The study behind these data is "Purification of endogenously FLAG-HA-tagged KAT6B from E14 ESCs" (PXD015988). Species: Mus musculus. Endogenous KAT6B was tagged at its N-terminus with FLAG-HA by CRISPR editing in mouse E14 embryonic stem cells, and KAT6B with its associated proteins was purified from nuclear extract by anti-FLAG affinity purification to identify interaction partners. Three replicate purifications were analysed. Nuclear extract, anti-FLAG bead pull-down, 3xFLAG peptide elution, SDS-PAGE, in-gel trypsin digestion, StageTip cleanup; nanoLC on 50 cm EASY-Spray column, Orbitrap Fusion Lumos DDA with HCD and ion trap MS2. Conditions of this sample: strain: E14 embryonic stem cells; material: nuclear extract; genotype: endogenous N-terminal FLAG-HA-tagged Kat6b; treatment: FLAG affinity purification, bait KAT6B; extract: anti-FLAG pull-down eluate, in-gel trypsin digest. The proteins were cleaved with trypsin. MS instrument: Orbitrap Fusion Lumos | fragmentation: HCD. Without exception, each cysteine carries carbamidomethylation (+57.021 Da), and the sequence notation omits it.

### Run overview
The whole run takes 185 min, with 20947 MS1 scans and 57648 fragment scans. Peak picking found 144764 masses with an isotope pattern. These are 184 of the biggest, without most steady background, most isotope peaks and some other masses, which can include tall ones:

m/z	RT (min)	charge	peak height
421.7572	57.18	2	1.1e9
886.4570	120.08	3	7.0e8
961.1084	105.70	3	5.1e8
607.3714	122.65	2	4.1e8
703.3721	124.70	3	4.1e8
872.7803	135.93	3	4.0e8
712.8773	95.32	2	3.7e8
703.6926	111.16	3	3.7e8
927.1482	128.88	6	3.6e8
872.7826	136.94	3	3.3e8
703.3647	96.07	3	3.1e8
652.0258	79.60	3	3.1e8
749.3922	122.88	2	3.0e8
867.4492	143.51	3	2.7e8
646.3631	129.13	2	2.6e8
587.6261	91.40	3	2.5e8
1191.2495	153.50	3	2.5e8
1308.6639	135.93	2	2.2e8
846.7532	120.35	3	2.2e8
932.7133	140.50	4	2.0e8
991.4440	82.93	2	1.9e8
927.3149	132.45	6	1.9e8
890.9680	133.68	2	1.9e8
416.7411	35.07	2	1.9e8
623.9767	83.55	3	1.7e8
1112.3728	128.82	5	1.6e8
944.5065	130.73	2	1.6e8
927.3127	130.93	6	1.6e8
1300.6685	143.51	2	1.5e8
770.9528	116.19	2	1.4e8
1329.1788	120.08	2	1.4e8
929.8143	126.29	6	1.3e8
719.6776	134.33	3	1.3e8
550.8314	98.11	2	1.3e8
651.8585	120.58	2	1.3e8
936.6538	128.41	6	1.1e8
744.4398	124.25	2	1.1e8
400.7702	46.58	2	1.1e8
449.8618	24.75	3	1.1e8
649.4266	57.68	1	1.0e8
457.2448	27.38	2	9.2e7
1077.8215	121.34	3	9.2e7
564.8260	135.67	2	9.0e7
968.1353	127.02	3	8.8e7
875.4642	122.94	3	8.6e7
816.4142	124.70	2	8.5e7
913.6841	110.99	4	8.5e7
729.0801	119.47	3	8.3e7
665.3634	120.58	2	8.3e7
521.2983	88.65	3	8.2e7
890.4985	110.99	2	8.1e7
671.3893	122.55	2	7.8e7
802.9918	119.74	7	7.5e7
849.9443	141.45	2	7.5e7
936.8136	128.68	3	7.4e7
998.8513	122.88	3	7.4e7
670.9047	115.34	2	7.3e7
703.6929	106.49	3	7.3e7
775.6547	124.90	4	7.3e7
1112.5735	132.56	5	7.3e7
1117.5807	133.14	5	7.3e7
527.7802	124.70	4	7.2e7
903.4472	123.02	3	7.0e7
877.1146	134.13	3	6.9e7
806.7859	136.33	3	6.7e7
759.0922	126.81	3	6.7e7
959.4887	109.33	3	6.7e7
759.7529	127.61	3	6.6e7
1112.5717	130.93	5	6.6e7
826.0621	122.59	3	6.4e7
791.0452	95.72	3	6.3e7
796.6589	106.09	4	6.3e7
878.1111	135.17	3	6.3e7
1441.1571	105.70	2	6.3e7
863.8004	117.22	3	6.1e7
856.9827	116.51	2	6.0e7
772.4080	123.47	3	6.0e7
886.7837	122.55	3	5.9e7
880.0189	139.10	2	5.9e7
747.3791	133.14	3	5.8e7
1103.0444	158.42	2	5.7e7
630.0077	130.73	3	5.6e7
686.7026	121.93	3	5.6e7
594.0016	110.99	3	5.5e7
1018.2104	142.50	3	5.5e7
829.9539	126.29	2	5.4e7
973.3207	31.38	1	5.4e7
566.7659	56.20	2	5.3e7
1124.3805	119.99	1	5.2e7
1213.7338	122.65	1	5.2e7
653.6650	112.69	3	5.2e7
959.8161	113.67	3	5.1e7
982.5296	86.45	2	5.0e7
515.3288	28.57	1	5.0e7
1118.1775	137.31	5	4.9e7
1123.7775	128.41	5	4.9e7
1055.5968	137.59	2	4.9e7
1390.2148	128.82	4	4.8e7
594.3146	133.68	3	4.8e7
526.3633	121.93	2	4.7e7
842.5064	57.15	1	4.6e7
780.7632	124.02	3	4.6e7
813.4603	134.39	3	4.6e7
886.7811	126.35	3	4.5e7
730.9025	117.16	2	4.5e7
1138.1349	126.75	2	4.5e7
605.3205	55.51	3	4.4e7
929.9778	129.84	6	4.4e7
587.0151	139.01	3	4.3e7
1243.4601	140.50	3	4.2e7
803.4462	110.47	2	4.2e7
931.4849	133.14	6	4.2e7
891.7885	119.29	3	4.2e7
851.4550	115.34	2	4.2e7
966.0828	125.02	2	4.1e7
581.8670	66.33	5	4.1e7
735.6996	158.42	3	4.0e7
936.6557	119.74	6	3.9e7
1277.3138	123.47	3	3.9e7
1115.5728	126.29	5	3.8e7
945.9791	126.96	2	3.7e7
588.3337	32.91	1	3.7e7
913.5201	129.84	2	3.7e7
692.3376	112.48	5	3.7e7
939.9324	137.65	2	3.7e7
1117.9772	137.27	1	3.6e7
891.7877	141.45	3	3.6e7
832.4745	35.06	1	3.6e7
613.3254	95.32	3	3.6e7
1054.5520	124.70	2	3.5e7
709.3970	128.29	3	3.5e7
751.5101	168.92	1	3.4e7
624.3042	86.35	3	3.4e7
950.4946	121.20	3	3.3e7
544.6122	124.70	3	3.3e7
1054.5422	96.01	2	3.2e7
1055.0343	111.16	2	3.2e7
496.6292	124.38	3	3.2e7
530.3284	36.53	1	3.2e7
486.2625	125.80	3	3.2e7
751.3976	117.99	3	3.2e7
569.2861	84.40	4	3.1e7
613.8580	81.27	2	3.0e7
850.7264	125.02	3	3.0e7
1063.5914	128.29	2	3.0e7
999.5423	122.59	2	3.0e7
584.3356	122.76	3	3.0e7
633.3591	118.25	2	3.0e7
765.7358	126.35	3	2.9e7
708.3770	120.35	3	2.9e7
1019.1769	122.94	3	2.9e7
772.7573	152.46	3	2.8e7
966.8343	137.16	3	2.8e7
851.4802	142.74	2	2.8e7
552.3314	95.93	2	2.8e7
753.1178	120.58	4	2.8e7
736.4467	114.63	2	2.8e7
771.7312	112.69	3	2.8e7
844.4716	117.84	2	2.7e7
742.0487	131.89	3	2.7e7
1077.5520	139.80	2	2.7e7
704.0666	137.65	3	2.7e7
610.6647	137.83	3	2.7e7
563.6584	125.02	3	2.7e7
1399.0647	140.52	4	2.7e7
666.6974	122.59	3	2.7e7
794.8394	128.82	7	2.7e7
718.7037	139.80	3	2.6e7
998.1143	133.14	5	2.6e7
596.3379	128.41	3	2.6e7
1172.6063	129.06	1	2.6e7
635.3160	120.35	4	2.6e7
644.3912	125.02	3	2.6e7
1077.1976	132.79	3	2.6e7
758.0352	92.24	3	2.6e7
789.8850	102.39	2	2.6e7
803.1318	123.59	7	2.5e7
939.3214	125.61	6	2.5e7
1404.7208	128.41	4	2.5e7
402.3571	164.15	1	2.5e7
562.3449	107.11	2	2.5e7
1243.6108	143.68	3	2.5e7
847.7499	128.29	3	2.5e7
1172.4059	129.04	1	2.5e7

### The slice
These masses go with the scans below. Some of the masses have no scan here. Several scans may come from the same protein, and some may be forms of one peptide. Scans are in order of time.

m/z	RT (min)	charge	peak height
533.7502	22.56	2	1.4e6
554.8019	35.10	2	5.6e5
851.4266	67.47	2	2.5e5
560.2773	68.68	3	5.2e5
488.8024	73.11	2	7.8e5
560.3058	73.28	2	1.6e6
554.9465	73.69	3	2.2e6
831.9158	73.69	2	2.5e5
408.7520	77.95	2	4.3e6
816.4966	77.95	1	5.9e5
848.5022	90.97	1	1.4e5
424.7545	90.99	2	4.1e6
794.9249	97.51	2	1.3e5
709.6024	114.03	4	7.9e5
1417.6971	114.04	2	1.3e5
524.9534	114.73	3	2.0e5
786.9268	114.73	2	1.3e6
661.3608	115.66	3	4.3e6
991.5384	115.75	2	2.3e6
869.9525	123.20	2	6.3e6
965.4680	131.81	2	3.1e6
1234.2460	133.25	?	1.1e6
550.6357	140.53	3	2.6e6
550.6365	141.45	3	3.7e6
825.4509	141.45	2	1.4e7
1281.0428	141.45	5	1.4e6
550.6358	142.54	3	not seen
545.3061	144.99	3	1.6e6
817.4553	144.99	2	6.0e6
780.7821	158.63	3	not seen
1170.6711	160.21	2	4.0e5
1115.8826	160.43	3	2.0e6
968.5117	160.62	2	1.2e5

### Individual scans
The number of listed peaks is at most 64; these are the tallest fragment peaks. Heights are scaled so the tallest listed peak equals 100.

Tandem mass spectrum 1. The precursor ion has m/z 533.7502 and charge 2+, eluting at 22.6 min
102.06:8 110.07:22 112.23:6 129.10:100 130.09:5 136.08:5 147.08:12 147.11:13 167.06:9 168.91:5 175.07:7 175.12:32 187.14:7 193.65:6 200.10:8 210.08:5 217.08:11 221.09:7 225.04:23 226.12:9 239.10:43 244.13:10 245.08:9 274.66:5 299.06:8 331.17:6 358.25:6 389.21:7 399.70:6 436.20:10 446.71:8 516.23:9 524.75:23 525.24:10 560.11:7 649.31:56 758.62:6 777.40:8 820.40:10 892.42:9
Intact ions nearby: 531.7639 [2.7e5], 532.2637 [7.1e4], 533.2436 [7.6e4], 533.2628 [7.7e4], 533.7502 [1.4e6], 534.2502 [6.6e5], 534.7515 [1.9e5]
First choice: SSDKNVCTR 0.99
From: Telomere-associated protein RIF1 (Rif1, Q6PR54)
Fragment assignments: 147.08 -> a2, 175.07 -> b2, 175.12 -> y1, 389.21 -> y6²⁺, 436.20 -> y3, 446.71 -> y7²⁺, 524.75 -> prec-H2O²⁺, 525.24 -> prec-NH3²⁺, 649.31 -> y5, 777.40 -> y6, 892.42 -> y7

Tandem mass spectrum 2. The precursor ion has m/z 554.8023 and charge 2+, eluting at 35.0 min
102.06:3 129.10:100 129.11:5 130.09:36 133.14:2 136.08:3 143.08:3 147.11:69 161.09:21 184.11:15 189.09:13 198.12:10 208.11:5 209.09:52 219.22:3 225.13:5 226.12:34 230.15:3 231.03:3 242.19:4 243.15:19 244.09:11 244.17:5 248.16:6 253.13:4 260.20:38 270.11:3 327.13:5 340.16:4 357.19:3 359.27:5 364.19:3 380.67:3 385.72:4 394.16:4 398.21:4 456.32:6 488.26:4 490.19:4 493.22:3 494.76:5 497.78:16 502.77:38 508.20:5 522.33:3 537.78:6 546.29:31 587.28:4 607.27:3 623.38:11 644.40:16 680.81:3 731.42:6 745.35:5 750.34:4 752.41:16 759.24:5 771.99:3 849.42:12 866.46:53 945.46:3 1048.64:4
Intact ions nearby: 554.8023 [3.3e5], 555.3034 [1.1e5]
First choice: NKNETYVLK 0.99
From: Telomere-associated protein RIF1 (Rif1, Q6PR54)
Fragment assignments: 102.06 -> imm. E, 129.10 -> y1-H2O, 130.09 -> y1-NH3, 136.08 -> imm. Y, 147.11 -> y1, 225.13 -> b2-H2O, 226.12 -> b2-NH3, 242.19 -> y2-H2O, 243.15 -> b2, 244.09 -> internal NE, 260.20 -> y2, 340.16 -> b3-NH3, 357.19 -> b3, 359.27 -> y3, 364.19 -> internal TYV, 497.78 -> y8²⁺, 522.33 -> y4, 546.29 -> prec-NH3²⁺, 587.28 -> b5, 623.38 -> y5, 750.34 -> b6, 752.41 -> y6, 849.42 -> b7, 866.46 -> y7, 945.46 -> b8-NH3

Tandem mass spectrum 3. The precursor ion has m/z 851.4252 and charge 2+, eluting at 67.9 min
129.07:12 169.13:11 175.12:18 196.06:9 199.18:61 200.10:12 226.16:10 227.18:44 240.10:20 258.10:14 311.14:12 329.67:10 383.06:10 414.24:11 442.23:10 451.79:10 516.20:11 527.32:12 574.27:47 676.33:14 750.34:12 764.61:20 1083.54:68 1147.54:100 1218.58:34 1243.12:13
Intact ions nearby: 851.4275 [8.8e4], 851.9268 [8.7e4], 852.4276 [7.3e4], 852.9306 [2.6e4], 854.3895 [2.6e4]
First choice: LIEQAPVQM(+15.99)GEESVR 0.90
From: Telomere-associated protein RIF1 (Rif1, Q6PR54)
Fragment assignments: 175.12 -> y1, 199.18 -> a2, 200.10 -> internal QA, 227.18 -> b2, 442.23 -> internal IEQA, 574.27 -> y10²⁺, 676.33 -> y6, 1083.54 -> b10, 1147.54 -> y10, 1218.58 -> y11

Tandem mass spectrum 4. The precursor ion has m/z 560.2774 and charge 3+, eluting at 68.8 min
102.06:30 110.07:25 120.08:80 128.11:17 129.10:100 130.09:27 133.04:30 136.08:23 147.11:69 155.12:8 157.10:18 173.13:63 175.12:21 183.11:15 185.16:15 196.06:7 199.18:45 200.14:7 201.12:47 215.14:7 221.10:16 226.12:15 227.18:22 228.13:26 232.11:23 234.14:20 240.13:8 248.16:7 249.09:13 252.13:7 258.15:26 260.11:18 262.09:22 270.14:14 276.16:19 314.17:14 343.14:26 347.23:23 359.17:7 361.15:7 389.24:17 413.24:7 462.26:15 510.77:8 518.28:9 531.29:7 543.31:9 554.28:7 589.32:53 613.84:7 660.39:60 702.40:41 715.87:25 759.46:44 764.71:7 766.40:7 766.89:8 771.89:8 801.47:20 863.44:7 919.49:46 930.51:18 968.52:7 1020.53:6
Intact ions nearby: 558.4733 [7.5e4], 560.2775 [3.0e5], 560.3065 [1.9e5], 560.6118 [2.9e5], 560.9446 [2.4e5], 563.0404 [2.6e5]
First choice: M(+15.99)TGEEGKEVIAEIEK 0.99
From: Telomere-associated protein RIF1 (Rif1, Q6PR54)
Fragment assignments: 102.06 -> imm. E, 129.10 -> y1-H2O, 130.09 -> y1-NH3, 147.11 -> y1, 221.10 -> a2, 249.09 -> b2, 258.15 -> y2-H2O, 276.16 -> y2, 314.17 -> internal IAE, 389.24 -> y3, 413.24 -> internal EVIA, 518.28 -> y4, 554.28 -> prec-H2O³⁺, 589.32 -> y5, 613.84 -> y11-H2O²⁺, 702.40 -> y6, 715.87 -> y13²⁺, 766.40 -> y14²⁺, 801.47 -> y7, 930.51 -> y8

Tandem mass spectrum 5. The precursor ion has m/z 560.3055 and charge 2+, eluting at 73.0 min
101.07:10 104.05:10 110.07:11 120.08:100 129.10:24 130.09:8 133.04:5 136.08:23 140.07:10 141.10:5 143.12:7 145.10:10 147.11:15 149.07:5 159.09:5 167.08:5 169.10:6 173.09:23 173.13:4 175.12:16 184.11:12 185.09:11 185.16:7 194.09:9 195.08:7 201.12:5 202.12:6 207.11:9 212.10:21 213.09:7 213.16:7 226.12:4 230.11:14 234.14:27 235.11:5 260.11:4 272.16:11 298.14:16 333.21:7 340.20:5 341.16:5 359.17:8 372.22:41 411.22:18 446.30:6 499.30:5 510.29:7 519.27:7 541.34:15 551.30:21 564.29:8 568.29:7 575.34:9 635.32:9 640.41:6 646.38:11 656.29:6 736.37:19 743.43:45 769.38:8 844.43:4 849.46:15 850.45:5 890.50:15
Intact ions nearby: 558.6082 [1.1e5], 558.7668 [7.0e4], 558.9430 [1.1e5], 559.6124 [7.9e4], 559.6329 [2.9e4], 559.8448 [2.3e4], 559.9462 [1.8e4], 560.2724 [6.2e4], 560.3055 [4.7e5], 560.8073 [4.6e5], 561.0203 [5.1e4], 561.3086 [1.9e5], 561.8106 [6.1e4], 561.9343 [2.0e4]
First choice: QTFPAELVSK 0.99
From: Telomere-associated protein RIF1 (Rif1, Q6PR54)
Fragment assignments: 101.07 -> a1, 120.08 -> imm. F, 129.10 -> y1-H2O, 130.09 -> y1-NH3, 141.10 -> internal PA-CO, 147.11 -> y1, 169.10 -> internal PA, 185.16 -> internal LV-CO, 202.12 -> a2, 212.10 -> b2-H2O, 213.09 -> b2-NH3, 213.16 -> internal LV, 230.11 -> b2, 234.14 -> y2, 298.14 -> internal PAE, 333.21 -> y3, 359.17 -> b3-H2O, 372.22 -> y7²⁺, 411.22 -> internal PAEL, 446.30 -> y4, 510.29 -> internal PAELV, 551.30 -> prec-H2O²⁺, 575.34 -> y5, 646.38 -> y6, 743.43 -> y7, 769.38 -> b7-H2O, 890.50 -> y8
Probable second peptide in the scan: TAVLTAFANGR, charge 2, m/z 560.81; its peaks: 173.09 -> b2, 175.12 -> y1, 272.16 -> b3, 564.29 -> y5, 635.32 -> y6, 736.37 -> y7, 849.46 -> y8

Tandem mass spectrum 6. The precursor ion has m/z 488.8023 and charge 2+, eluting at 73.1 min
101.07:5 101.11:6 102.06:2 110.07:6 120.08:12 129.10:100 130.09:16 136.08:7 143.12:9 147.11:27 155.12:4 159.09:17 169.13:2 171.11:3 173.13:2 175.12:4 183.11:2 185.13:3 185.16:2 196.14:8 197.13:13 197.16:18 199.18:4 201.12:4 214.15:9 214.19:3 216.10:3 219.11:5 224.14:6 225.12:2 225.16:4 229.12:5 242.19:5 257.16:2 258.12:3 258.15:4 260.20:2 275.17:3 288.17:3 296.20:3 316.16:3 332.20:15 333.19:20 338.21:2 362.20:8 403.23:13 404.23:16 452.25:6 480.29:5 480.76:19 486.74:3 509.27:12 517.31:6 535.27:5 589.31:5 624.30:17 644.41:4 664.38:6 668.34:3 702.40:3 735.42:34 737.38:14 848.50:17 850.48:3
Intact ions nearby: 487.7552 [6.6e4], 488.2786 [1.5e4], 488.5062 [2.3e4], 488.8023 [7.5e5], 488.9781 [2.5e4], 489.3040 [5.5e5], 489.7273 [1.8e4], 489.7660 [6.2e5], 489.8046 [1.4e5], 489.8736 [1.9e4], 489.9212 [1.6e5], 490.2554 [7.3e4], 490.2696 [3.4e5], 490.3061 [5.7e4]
First choice: KIAFIAWK 0.99
From: Telomere-associated protein RIF1 (Rif1, Q6PR54)
Fragment assignments: 101.11 -> a1, 120.08 -> imm. F, 129.10 -> y1-H2O, 130.09 -> y1-NH3, 147.11 -> y1, 159.09 -> imm. W, 214.19 -> a2, 225.16 -> b2-NH3, 242.19 -> b2, 296.20 -> b3-NH3, 316.16 -> y2-NH3, 332.20 -> internal IAF, 333.19 -> y2, 403.23 -> internal AFIA, 404.23 -> y3, 480.29 -> prec-NH3²⁺, 517.31 -> y4, 644.41 -> b6, 664.38 -> y5, 735.42 -> y6, 848.50 -> y7
Probable second peptide in the scan: QLLDFSQK, charge 2, m/z 489.77; its peaks: 275.17 -> y2, 362.20 -> y3, 509.27 -> y4, 624.30 -> y5, 737.38 -> y6

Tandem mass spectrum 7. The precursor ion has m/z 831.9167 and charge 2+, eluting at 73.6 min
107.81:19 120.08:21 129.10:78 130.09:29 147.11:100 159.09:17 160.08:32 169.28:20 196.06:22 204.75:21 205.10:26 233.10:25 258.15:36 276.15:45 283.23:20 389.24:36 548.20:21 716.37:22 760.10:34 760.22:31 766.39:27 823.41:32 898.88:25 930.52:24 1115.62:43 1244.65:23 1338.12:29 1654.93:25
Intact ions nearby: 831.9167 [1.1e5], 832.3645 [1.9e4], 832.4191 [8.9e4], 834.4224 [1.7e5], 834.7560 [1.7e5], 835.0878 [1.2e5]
Relative to scan 4, this peptide measures about 15.99 Da lighter. Recurring here: that scan's y1, y2, y3, y8 and y14²⁺. Moved by the same mass: scan 4's b2 to 233.10.
First choice: MTGEEGKEVIAEIEK 0.99
From: Telomere-associated protein RIF1 (Rif1, Q6PR54)
Fragment assignments: 129.10 -> y1-H2O, 130.09 -> y1-NH3, 147.11 -> y1, 205.10 -> a2, 233.10 -> b2, 258.15 -> y2-H2O, 276.15 -> y2, 389.24 -> y3, 548.20 -> b5, 766.39 -> y14²⁺, 823.41 -> prec-NH3²⁺, 930.52 -> y8, 1115.62 -> y10, 1244.65 -> y11

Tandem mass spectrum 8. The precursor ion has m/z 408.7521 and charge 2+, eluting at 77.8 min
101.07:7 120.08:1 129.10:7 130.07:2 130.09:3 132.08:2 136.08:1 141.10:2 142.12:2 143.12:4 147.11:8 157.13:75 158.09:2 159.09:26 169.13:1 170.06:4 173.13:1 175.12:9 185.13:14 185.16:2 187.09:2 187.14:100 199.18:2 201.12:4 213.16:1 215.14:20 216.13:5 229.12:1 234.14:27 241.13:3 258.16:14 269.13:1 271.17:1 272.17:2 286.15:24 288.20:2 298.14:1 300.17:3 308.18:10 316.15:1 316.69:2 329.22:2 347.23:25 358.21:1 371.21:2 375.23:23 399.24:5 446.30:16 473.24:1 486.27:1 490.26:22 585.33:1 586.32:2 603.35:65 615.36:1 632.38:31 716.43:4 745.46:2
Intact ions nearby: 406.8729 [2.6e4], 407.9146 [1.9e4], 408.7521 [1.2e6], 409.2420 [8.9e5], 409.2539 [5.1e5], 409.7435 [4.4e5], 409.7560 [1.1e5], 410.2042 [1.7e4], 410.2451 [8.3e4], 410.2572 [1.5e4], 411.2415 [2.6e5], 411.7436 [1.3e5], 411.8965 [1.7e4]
First choice: ALWVISK 0.99
From: Telomere-associated protein RIF1 (Rif1, Q6PR54)
Fragment assignments: 129.10 -> y1-H2O, 130.09 -> y1-NH3, 147.11 -> y1, 157.13 -> a2, 159.09 -> imm. W, 173.13 -> internal IS-CO, 185.13 -> b2, 185.16 -> internal VI-CO, 201.12 -> internal IS, 213.16 -> internal VI, 215.14 -> y4-NH3²⁺, 216.13 -> y2-H2O, 234.14 -> y2, 258.16 -> internal WV-CO, 272.17 -> internal LW-CO, 286.15 -> internal WV, 300.17 -> internal LW, 308.18 -> y5-NH3²⁺, 316.69 -> y5²⁺, 329.22 -> y3-H2O, 347.23 -> y3, 371.21 -> b3, 399.24 -> internal LWV, 446.30 -> y4, 486.27 -> internal WVIS, 632.38 -> y5, 745.46 -> y6
Probable second peptide in the scan: TLLDSLR, charge 2, m/z 409.24; its peaks: 175.12 -> y1, 288.20 -> y2, 375.23 -> y3, 490.26 -> y4, 603.35 -> y5, 716.43 -> y6

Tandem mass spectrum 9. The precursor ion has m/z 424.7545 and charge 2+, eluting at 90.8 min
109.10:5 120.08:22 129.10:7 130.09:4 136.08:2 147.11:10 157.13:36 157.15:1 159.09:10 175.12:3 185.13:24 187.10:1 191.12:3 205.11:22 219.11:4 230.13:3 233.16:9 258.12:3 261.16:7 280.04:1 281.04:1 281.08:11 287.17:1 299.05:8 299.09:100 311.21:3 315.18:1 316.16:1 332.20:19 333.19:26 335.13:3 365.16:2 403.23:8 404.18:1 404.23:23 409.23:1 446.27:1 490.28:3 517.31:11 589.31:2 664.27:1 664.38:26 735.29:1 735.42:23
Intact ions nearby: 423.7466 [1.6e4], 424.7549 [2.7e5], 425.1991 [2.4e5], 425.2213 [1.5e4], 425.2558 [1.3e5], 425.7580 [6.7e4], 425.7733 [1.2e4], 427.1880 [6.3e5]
Against scan 6, this peptide measures about 128.10 Da lighter. Recurring here: that scan's y1, y2, y3, y4, y5 and y6.
First choice: IAFIAWK 0.99
From: Telomere-associated protein RIF1 (Rif1, Q6PR54)
Fragment assignments: 120.08 -> imm. F, 129.10 -> y1-H2O, 130.09 -> y1-NH3, 147.11 -> y1, 157.13 -> a2, 159.09 -> imm. W, 185.13 -> b2, 191.12 -> internal AF-CO, 219.11 -> internal AF, 230.13 -> internal AW-CO, 233.16 -> internal FI-CO, 258.12 -> internal AW, 261.16 -> internal FI, 315.18 -> y2-H2O, 316.16 -> y2-NH3, 332.20 -> b3, 333.19 -> y2, 403.23 -> internal AFIA, 404.23 -> y3, 517.31 -> y4, 664.38 -> y5, 735.42 -> y6

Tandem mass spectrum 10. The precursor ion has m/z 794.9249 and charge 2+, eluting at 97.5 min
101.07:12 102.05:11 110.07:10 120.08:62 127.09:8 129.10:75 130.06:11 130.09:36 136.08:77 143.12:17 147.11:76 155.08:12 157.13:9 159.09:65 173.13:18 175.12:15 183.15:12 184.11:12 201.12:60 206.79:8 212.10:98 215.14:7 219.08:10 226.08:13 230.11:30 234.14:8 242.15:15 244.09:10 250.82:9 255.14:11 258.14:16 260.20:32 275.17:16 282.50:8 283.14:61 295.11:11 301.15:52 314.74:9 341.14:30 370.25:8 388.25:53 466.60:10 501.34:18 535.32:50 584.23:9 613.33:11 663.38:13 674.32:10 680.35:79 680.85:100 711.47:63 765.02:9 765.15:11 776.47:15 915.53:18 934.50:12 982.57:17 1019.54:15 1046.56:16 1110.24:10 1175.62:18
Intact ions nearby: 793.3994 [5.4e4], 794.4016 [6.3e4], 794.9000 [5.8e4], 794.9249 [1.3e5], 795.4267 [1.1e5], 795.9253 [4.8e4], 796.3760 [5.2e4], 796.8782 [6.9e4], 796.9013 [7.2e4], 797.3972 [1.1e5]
First choice: GATALEMGM(+15.99)PLLLQK 0.95
From: Telomere-associated protein RIF1 (Rif1, Q6PR54)
Fragment assignments: 101.07 -> a2, 102.05 -> imm. E, 129.10 -> y1-H2O, 130.09 -> y1-NH3, 147.11 -> y1, 212.10 -> b3-H2O, 230.11 -> b3, 258.14 -> y2-NH3, 275.17 -> y2, 283.14 -> b4-H2O, 301.15 -> b4, 388.25 -> y3, 501.34 -> y4, 674.32 -> b7, 711.47 -> y6, 915.53 -> y8, 982.57 -> y9-CH4SO, 1046.56 -> y9, 1175.62 -> y10
Probable second peptide in the scan: DIPNENELQFQIK, charge 2, m/z 794.40; its peaks: 260.20 -> y2, 535.32 -> y4, 663.38 -> y5, 776.47 -> y6, 1019.54 -> y8

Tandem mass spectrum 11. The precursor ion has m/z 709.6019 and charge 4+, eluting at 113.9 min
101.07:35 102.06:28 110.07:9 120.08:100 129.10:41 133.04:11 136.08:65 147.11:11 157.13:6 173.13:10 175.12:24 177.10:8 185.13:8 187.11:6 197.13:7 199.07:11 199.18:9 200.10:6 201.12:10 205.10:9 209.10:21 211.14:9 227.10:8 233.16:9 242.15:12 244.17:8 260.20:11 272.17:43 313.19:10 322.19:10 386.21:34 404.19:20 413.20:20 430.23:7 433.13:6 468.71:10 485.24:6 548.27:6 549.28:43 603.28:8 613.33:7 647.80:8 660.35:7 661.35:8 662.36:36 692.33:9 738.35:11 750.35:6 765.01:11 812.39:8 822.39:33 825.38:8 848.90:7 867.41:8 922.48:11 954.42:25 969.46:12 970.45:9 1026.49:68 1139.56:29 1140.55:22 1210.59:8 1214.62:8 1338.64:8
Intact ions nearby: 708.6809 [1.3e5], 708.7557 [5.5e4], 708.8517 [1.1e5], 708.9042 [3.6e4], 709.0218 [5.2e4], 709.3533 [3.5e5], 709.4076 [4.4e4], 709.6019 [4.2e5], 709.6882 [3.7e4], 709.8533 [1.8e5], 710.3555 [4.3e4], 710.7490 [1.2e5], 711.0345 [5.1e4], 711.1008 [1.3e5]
First choice: AHISSQNSELSSAALQALGFCLYNPR with an M+1 precursor 0.98
From: Telomere-associated protein RIF1 (Rif1, Q6PR54)
Fragment assignments: 101.07 -> imm. Q, 102.06 -> imm. E, 110.07 -> imm. H, 120.08 -> imm. F, 133.04 -> imm. C(cam), 136.08 -> imm. Y, 157.13 -> internal AL-CO, 173.13 -> internal IS-CO, 175.12 -> y1, 177.10 -> internal GF-CO, 185.13 -> internal AL, 200.10 -> internal QA, 201.12 -> internal IS, 205.10 -> internal GF, 209.10 -> b2, 242.15 -> internal LQ, 272.17 -> y2, 313.19 -> internal ALQ, 322.19 -> b3, 386.21 -> y3, 404.19 -> b8-H2O²⁺, 413.20 -> b8²⁺, 468.71 -> b9-H2O²⁺, 485.24 -> y7²⁺, 549.28 -> y4, 647.80 -> b13-H2O²⁺, 662.36 -> y5, 692.33 -> b14²⁺, 738.35 -> b7, 822.39 -> y6, 825.38 -> b8, 954.42 -> b9, 969.46 -> y7, 1026.49 -> y8, 1139.56 -> y9, 1210.59 -> y10, 1338.64 -> y11

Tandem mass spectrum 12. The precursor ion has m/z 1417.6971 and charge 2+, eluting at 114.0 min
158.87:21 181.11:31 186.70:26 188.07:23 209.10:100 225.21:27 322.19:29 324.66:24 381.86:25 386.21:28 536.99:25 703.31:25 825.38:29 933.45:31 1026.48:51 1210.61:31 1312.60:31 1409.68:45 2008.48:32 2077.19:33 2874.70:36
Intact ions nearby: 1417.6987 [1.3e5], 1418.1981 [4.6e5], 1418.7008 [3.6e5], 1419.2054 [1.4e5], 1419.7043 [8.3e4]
First choice: AHISSQNSELSSAALQALGFCLYNPR 0.90
From: Telomere-associated protein RIF1 (Rif1, Q6PR54)
Fragment assignments: 181.11 -> a2, 209.10 -> b2, 322.19 -> b3, 386.21 -> y3, 825.38 -> b8, 1026.48 -> y8

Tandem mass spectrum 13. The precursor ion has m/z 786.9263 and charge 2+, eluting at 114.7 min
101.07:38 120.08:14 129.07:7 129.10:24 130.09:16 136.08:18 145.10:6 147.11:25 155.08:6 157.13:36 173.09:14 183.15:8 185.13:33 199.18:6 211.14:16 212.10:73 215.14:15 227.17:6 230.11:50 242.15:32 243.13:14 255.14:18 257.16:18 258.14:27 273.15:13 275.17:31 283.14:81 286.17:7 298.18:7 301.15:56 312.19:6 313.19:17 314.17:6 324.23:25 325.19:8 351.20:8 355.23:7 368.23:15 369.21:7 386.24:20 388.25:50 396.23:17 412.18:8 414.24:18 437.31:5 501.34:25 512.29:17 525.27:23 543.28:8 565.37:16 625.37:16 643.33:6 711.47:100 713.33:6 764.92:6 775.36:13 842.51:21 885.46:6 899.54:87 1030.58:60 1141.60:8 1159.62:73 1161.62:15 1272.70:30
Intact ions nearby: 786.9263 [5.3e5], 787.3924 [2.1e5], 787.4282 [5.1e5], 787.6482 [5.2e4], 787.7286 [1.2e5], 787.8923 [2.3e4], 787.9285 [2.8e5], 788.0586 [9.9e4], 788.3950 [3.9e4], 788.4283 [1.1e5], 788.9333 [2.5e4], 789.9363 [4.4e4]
Against scan 10, the neutral mass is about 16.00 Da lighter. Shared peaks include scan 10's b3, b4, y1, y2, y3, y4 and y6. Shifted by that mass: that scan's y8 to 899.54, y9 to 1030.58, y10 to 1159.62.
First choice: GATALEMGMPLLLQK 0.99
From: Telomere-associated protein RIF1 (Rif1, Q6PR54)
Fragment assignments: 101.07 -> a2, 129.07 -> b2, 129.10 -> y1-H2O, 130.09 -> y1-NH3, 145.10 -> internal AT-CO, 147.11 -> y1, 155.08 -> internal AT-H2O, 157.13 -> internal AL-CO, 173.09 -> internal AT, 183.15 -> internal PL-CO, 185.13 -> internal AL, 199.18 -> internal LL-CO, 211.14 -> internal PL, 212.10 -> b3-H2O, 215.14 -> internal LE-CO, 227.17 -> internal LL, 230.11 -> b3, 242.15 -> internal LQ, 243.13 -> internal LE, 257.16 -> y2-H2O, 258.14 -> y2-NH3, 273.15 -> a4, 275.17 -> y2, 283.14 -> b4-H2O, 286.17 -> internal TAL, 301.15 -> b4, 314.17 -> internal ALE, 324.23 -> internal PLL, 355.23 -> internal LLQ, 386.24 -> a5, 388.25 -> y3, 396.23 -> b5-H2O, 414.24 -> b5, 437.31 -> internal PLLL, 501.34 -> y4, 525.27 -> b6-H2O, 543.28 -> b6, 565.37 -> internal PLLLQ, 711.47 -> y6, 713.33 -> b8-H2O, 842.51 -> y7, 899.54 -> y8, 1030.58 -> y9, 1141.60 -> y10-H2O, 1159.62 -> y10, 1272.70 -> y11

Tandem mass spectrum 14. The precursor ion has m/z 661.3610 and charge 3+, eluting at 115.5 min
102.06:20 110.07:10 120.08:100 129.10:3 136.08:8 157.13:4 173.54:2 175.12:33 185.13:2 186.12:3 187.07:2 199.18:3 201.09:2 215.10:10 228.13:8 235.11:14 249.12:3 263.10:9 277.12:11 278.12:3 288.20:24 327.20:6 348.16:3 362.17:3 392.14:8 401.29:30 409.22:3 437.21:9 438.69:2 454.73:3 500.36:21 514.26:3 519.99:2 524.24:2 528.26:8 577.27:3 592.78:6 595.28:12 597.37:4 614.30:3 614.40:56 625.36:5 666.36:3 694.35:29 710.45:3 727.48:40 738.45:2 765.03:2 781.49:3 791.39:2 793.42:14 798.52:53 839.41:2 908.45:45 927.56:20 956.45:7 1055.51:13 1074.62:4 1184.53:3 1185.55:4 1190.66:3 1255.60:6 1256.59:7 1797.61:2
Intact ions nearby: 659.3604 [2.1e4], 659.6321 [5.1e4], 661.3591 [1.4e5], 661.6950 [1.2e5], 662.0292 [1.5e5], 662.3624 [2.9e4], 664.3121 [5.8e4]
First choice: GEIHSAVVDFEALNVIIR 0.99
From: Telomere-associated protein RIF1 (Rif1, Q6PR54)
Fragment assignments: 102.06 -> imm. E, 110.07 -> imm. H, 120.08 -> imm. F, 157.13 -> internal AL-CO, 175.12 -> y1, 185.13 -> internal AL, 187.07 -> b2, 201.09 -> internal EA, 215.10 -> internal VD, 228.13 -> internal LN, 235.11 -> internal DF-CO, 249.12 -> internal FE-CO, 263.10 -> internal DF, 277.12 -> internal FE, 288.20 -> y2, 327.20 -> internal LNV, 348.16 -> internal FEA, 362.17 -> internal VDF, 392.14 -> internal DFE, 401.29 -> y3, 409.22 -> a4, 437.21 -> b4, 454.73 -> b9²⁺, 500.36 -> y4, 524.24 -> b5, 528.26 -> b10²⁺, 577.27 -> b6-H2O, 592.78 -> b11²⁺, 595.28 -> b6, 597.37 -> y5-NH3, 614.40 -> y5, 666.36 -> a7, 694.35 -> b7, 710.45 -> y6-NH3, 727.48 -> y6, 781.49 -> y7-NH3, 791.39 -> b15²⁺, 793.42 -> b8, 798.52 -> y7, 908.45 -> b9, 927.56 -> y8, 1055.51 -> b10, 1074.62 -> y9, 1255.60 -> b12

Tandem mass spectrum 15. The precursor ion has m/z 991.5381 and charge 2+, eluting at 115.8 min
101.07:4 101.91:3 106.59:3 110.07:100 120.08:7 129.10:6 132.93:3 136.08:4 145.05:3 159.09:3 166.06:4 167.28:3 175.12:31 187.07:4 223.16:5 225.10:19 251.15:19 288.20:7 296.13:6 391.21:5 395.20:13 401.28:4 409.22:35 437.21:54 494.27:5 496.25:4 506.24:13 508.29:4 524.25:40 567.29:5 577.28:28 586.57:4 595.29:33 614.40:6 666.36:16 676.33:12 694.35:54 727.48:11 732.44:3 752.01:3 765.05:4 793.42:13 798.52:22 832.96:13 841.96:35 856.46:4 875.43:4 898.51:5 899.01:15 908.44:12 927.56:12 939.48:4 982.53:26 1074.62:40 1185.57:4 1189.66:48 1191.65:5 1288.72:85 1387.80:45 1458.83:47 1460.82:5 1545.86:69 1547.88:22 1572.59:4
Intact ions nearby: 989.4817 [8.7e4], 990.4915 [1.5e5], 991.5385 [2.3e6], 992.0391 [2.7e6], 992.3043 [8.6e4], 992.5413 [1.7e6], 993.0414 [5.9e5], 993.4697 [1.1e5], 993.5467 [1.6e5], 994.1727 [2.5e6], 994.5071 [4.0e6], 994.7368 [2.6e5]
The same neutral mass as scan 14, in a different charge state and at about the same time. Recurring here: scan 14's y1, y2, y3, y5, y6, y7, y8 and y9.
First choice: GEIHSAVVDFEALNVIIR 0.99
From: Telomere-associated protein RIF1 (Rif1, Q6PR54)
Fragment assignments: 110.07 -> imm. H, 120.08 -> imm. F, 175.12 -> y1, 187.07 -> b2, 223.16 -> internal IH-CO, 225.10 -> internal HS, 251.15 -> internal IH, 288.20 -> y2, 296.13 -> internal HSA, 395.20 -> internal HSAV, 401.28 -> y3, 409.22 -> a4, 437.21 -> b4, 496.25 -> a5, 506.24 -> b5-H2O, 524.25 -> b5, 567.29 -> a6, 577.28 -> b6-H2O, 595.29 -> b6, 614.40 -> y5, 666.36 -> a7, 676.33 -> b7-H2O, 694.35 -> b7, 727.48 -> y6, 793.42 -> b8, 798.52 -> y7, 832.96 -> y15-H2O²⁺, 841.96 -> y15²⁺, 898.51 -> y16²⁺, 908.44 -> b9, 927.56 -> y8, 982.53 -> prec-H2O²⁺, 1074.62 -> y9, 1189.66 -> y10, 1288.72 -> y11, 1387.80 -> y12, 1458.83 -> y13, 1545.86 -> y14

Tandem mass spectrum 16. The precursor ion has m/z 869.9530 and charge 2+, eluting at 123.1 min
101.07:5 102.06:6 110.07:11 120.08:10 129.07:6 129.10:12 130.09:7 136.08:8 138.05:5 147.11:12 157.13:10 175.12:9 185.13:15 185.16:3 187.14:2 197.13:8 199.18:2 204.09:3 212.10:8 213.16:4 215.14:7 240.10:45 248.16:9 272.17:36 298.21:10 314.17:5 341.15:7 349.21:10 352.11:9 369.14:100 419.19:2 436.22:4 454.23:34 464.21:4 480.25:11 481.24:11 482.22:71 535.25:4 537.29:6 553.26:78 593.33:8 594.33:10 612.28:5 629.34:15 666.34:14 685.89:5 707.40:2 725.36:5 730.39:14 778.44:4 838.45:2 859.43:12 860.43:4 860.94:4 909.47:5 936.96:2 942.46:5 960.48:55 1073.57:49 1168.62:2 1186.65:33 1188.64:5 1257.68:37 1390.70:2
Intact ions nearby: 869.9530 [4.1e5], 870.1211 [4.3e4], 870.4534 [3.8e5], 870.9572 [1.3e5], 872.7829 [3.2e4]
First choice: (-17.03)-QQEIALITEHLMTTK 0.99
From: Telomere-associated protein RIF1 (Rif1, Q6PR54)
Fragment assignments: 101.07 -> imm. Q, 102.06 -> imm. E, 110.07 -> imm. H, 129.10 -> y1-H2O, 130.09 -> y1-NH3, 147.11 -> y1, 157.13 -> internal IA-CO, 185.13 -> internal IA, 187.14 -> internal IT-CO, 197.13 -> internal IT-H2O, 212.10 -> a2, 215.14 -> internal IT, 240.10 -> b2, 248.16 -> y2, 298.21 -> internal IAL, 314.17 -> internal EIA, 341.15 -> a3, 349.21 -> y3, 352.11 -> b3-NH3, 369.14 -> b3, 454.23 -> a4, 464.21 -> b4-H2O, 480.25 -> y4, 482.22 -> b4, 535.25 -> b5-H2O, 537.29 -> y9²⁺, 553.26 -> b5, 593.33 -> y5, 629.34 -> y11²⁺, 666.34 -> b6, 685.89 -> y12²⁺, 730.39 -> y6, 859.43 -> y7, 860.94 -> prec-H2O²⁺, 942.46 -> y8-H2O, 960.48 -> y8, 1073.57 -> y9, 1186.65 -> y10, 1257.68 -> y11, 1390.70 -> b12

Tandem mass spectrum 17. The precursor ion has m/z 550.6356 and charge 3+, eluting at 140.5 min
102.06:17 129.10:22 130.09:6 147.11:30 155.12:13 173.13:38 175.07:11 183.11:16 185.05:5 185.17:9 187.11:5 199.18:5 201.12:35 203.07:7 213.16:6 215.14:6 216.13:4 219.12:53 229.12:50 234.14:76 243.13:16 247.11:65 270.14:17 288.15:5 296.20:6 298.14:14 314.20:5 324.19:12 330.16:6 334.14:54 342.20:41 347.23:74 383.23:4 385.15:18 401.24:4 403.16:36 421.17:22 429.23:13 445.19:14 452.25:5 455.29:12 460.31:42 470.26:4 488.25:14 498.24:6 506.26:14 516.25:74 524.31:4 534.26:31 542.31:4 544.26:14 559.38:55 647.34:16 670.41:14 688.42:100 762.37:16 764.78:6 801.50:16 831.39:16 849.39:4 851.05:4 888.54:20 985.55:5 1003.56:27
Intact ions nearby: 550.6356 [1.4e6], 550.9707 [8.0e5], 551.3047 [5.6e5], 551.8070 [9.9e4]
First choice: M(+15.99)VSSIIDSLEVILSK 0.90
From: Telomere-associated protein RIF1 (Rif1, Q6PR54)
Fragment assignments: 102.06 -> imm. E, 129.10 -> y1-H2O, 130.09 -> y1-NH3, 147.11 -> y1, 173.13 -> internal SI-CO, 175.07 -> internal SS, 183.11 -> b2-CH4SO, 185.05 -> internal DS-H2O, 185.17 -> internal VI-CO, 187.11 -> internal VS, 201.12 -> internal SI, 203.07 -> internal DS, 213.16 -> internal VI, 215.14 -> internal LE-CO, 216.13 -> y2-H2O, 219.12 -> a2, 229.12 -> internal ID, 234.14 -> y2, 243.13 -> internal LE, 247.11 -> b2, 270.14 -> b3-CH4SO, 288.15 -> internal SSI, 296.20 -> internal SII-H2O, 314.20 -> internal SII, 330.16 -> internal SLE, 334.14 -> b3, 342.20 -> internal IID, 347.23 -> y3, 401.24 -> internal SSII, 403.16 -> b4-H2O, 421.17 -> b4, 429.23 -> internal SIID, 445.19 -> internal DSLE, 455.29 -> internal LEVI, 460.31 -> y4, 470.26 -> b5-CH4SO, 506.26 -> a5, 516.25 -> b5-H2O, 534.26 -> b5, 559.38 -> y5, 647.34 -> b6, 670.41 -> y6-H2O, 688.42 -> y6, 762.37 -> b7, 801.50 -> y7, 831.39 -> b8-H2O, 888.54 -> y8, 985.55 -> y9-H2O, 1003.56 -> y9

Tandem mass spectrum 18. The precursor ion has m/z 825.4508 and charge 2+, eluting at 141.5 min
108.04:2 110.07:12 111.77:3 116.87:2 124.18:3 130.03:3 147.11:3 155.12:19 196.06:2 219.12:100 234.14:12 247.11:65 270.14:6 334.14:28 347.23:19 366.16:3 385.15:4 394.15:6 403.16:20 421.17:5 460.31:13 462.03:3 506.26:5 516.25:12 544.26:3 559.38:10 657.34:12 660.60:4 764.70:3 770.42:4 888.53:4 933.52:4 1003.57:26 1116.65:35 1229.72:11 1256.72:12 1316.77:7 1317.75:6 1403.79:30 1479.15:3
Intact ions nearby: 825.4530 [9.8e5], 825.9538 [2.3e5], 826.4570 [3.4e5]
Same neutral mass as scan 17, at another charge. The peaks in common include scan 17's b4, y1, y2, y3, y4, y5, y8 and y9.
First choice: M(+15.99)VSSIIDSLEVILSK 0.99
From: Telomere-associated protein RIF1 (Rif1, Q6PR54)
Fragment assignments: 147.11 -> y1, 219.12 -> a2, 234.14 -> y2, 247.11 -> b2, 270.14 -> b3-CH4SO, 334.14 -> b3, 347.23 -> y3, 403.16 -> b4-H2O, 421.17 -> b4, 460.31 -> y4, 516.25 -> b5-H2O, 559.38 -> y5, 888.53 -> y8, 1003.57 -> y9, 1116.65 -> y10, 1229.72 -> y11, 1316.77 -> y12, 1403.79 -> y13

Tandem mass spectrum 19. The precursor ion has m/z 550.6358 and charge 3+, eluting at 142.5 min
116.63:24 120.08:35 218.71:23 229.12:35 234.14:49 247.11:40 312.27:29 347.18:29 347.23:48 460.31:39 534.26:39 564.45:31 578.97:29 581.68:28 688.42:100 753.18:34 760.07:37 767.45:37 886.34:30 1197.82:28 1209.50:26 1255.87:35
Same precursor as scan 17, but 2 min later. The peaks in common include scan 17's b2, b5, y2, y3, y4 and y6.
First choice: M(+15.99)VSSIIDSLEVILSK 0.90
From: Telomere-associated protein RIF1 (Rif1, Q6PR54)
Fragment assignments: 234.14 -> y2, 247.11 -> b2, 347.23 -> y3, 460.31 -> y4, 534.26 -> b5, 688.42 -> y6

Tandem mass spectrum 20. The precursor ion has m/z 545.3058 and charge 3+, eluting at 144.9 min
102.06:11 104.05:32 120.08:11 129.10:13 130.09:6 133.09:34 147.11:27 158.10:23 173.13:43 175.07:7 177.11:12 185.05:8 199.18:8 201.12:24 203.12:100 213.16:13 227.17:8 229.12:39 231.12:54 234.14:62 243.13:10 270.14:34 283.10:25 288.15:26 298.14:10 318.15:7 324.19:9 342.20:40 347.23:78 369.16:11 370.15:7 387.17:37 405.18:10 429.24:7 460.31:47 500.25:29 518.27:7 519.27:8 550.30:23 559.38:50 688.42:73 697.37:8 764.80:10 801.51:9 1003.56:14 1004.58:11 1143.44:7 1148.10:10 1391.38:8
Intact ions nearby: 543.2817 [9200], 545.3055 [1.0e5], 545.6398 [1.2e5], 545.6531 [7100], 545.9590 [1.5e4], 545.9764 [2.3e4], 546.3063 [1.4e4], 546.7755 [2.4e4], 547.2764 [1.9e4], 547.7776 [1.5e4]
Relative to scan 17, the neutral mass is about 15.99 Da lighter. The peaks in common include scan 17's y1, y2, y3, y4, y5, y6, y7 and y9. Shifted by that mass: scan 17's b2 to 231.12, b3 to 318.15, b4 to 405.18, b5 to 518.27.
First choice: MVSSIIDSLEVILSK 0.99
From: Telomere-associated protein RIF1 (Rif1, Q6PR54)
Fragment assignments: 102.06 -> imm. E, 104.05 -> imm. M, 129.10 -> y1-H2O, 130.09 -> y1-NH3, 147.11 -> y1, 173.13 -> internal SI-CO, 175.07 -> internal SS, 199.18 -> internal II-CO, 201.12 -> internal SI, 203.12 -> a2, 213.16 -> internal VI, 227.17 -> internal II, 229.12 -> internal ID, 231.12 -> b2, 234.14 -> y2, 243.13 -> internal LE, 270.14 -> internal SSI-H2O, 288.15 -> internal SSI, 318.15 -> b3, 342.20 -> internal IID, 347.23 -> y3, 387.17 -> b4-H2O, 405.18 -> b4, 429.24 -> internal SIID, 460.31 -> y4, 500.25 -> b5-H2O, 518.27 -> b5, 559.38 -> y5, 688.42 -> y6, 801.51 -> y7, 1003.56 -> y9

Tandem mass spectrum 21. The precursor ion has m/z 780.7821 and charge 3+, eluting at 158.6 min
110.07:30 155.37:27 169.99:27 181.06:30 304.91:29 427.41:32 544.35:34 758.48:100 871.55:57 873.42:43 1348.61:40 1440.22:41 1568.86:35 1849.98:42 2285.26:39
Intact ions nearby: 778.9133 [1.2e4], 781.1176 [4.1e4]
First choice: ITSGLSEANIQELLLTLNGIIK 0.60; else another sequence or form 0.40
From: Telomere-associated protein RIF1 (Rif1, Q6PR54), if the peptide is right
Fragment assignments: 544.35 -> y5, 758.48 -> y7, 871.55 -> y8, 873.42 -> b9

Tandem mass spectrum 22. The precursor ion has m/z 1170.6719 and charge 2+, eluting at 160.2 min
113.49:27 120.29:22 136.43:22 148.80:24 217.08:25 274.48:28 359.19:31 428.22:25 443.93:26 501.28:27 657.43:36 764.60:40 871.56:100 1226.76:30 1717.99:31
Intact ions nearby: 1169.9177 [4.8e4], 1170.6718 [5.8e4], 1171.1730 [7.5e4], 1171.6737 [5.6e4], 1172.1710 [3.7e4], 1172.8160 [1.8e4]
First choice: ITSGLSEANIQELLLTLNGIIK 0.60; else another sequence or form 0.40
From: Telomere-associated protein RIF1 (Rif1, Q6PR54), if the peptide is right
Fragment assignments: 359.19 -> b4, 657.43 -> y6, 871.56 -> y8, 1226.76 -> y11

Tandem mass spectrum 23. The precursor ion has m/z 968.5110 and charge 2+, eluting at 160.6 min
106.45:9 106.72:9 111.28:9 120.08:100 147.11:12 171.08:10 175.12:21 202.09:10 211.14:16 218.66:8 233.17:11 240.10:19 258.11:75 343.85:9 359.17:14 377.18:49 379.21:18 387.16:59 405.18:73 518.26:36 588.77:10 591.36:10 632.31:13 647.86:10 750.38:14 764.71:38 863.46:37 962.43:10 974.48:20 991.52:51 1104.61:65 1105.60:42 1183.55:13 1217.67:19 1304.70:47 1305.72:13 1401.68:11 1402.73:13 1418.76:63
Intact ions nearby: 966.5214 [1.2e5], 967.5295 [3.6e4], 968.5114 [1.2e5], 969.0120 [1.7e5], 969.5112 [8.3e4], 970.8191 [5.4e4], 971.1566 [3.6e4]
First choice: (+26.02)-SGSFINSLLQLEELGFR 0.90
From: Telomere-associated protein RIF1 (Rif1, Q6PR54)
Fragment assignments: 120.08 -> imm. F, 171.08 -> b2, 175.12 -> y1, 240.10 -> b3-H2O, 258.11 -> b3, 377.18 -> a4, 379.21 -> y3, 387.16 -> b4-H2O, 405.18 -> b4, 518.26 -> b5, 632.31 -> b6, 750.38 -> y6, 863.46 -> y7, 974.48 -> y8-NH3, 991.52 -> y8, 1104.61 -> y9, 1217.67 -> y10, 1304.70 -> y11, 1418.76 -> y12

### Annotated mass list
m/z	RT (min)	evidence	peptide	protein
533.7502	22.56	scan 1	SSDKNVCTR	Rif1
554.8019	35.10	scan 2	NKNETYVLK	Rif1
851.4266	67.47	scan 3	LIEQAPVQM(+15.99)GEESVR	Rif1
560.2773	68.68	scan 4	M(+15.99)TGEEGKEVIAEIEK	Rif1
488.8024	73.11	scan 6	KIAFIAWK	Rif1
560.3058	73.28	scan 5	QTFPAELVSK	Rif1
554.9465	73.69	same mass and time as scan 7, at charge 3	MTGEEGKEVIAEIEK	Rif1
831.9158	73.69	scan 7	MTGEEGKEVIAEIEK	Rif1
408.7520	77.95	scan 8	ALWVISK	Rif1
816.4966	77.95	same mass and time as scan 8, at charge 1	ALWVISK	Rif1
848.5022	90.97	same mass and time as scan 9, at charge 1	IAFIAWK	Rif1
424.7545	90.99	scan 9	IAFIAWK	Rif1
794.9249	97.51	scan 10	GATALEMGM(+15.99)PLLLQK	Rif1
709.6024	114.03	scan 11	AHISSQNSELSSAALQALGFCLYNPR with an M+1 precursor	Rif1
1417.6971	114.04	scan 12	AHISSQNSELSSAALQALGFCLYNPR	Rif1
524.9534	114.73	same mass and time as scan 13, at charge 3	GATALEMGMPLLLQK	Rif1
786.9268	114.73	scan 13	GATALEMGMPLLLQK	Rif1
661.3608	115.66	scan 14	GEIHSAVVDFEALNVIIR	Rif1
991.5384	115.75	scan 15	GEIHSAVVDFEALNVIIR	Rif1
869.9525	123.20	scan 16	(-17.03)-QQEIALITEHLMTTK	Rif1
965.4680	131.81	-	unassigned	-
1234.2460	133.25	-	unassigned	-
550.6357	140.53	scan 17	M(+15.99)VSSIIDSLEVILSK	Rif1
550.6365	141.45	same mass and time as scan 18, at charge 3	M(+15.99)VSSIIDSLEVILSK	Rif1
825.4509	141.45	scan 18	M(+15.99)VSSIIDSLEVILSK	Rif1
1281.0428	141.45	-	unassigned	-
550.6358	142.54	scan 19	M(+15.99)VSSIIDSLEVILSK	Rif1
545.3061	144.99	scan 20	MVSSIIDSLEVILSK	Rif1
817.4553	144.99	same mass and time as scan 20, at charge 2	MVSSIIDSLEVILSK	Rif1
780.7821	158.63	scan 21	ITSGLSEANIQELLLTLNGIIK (uncertain)	Rif1, if the peptide is right
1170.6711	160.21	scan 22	ITSGLSEANIQELLLTLNGIIK (uncertain)	Rif1, if the peptide is right
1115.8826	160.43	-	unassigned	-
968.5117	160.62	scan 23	(+26.02)-SGSFINSLLQLEELGFR	Rif1

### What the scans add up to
- Scans 1, 2, 3, 4, 5, 6, 7, 8, 9, 10, 11, 12, 13, 14, 15, 16, 17, 18, 19, 20 and 23: 14 peptides of Telomere-associated protein RIF1 (Rif1, Q6PR54). These scans cover residues 37-51, 62-87, 110-183, 203-232, 243-251, 267-283 and 291-298 of its 2419 residues. Scans 21 and 22 may belong here too.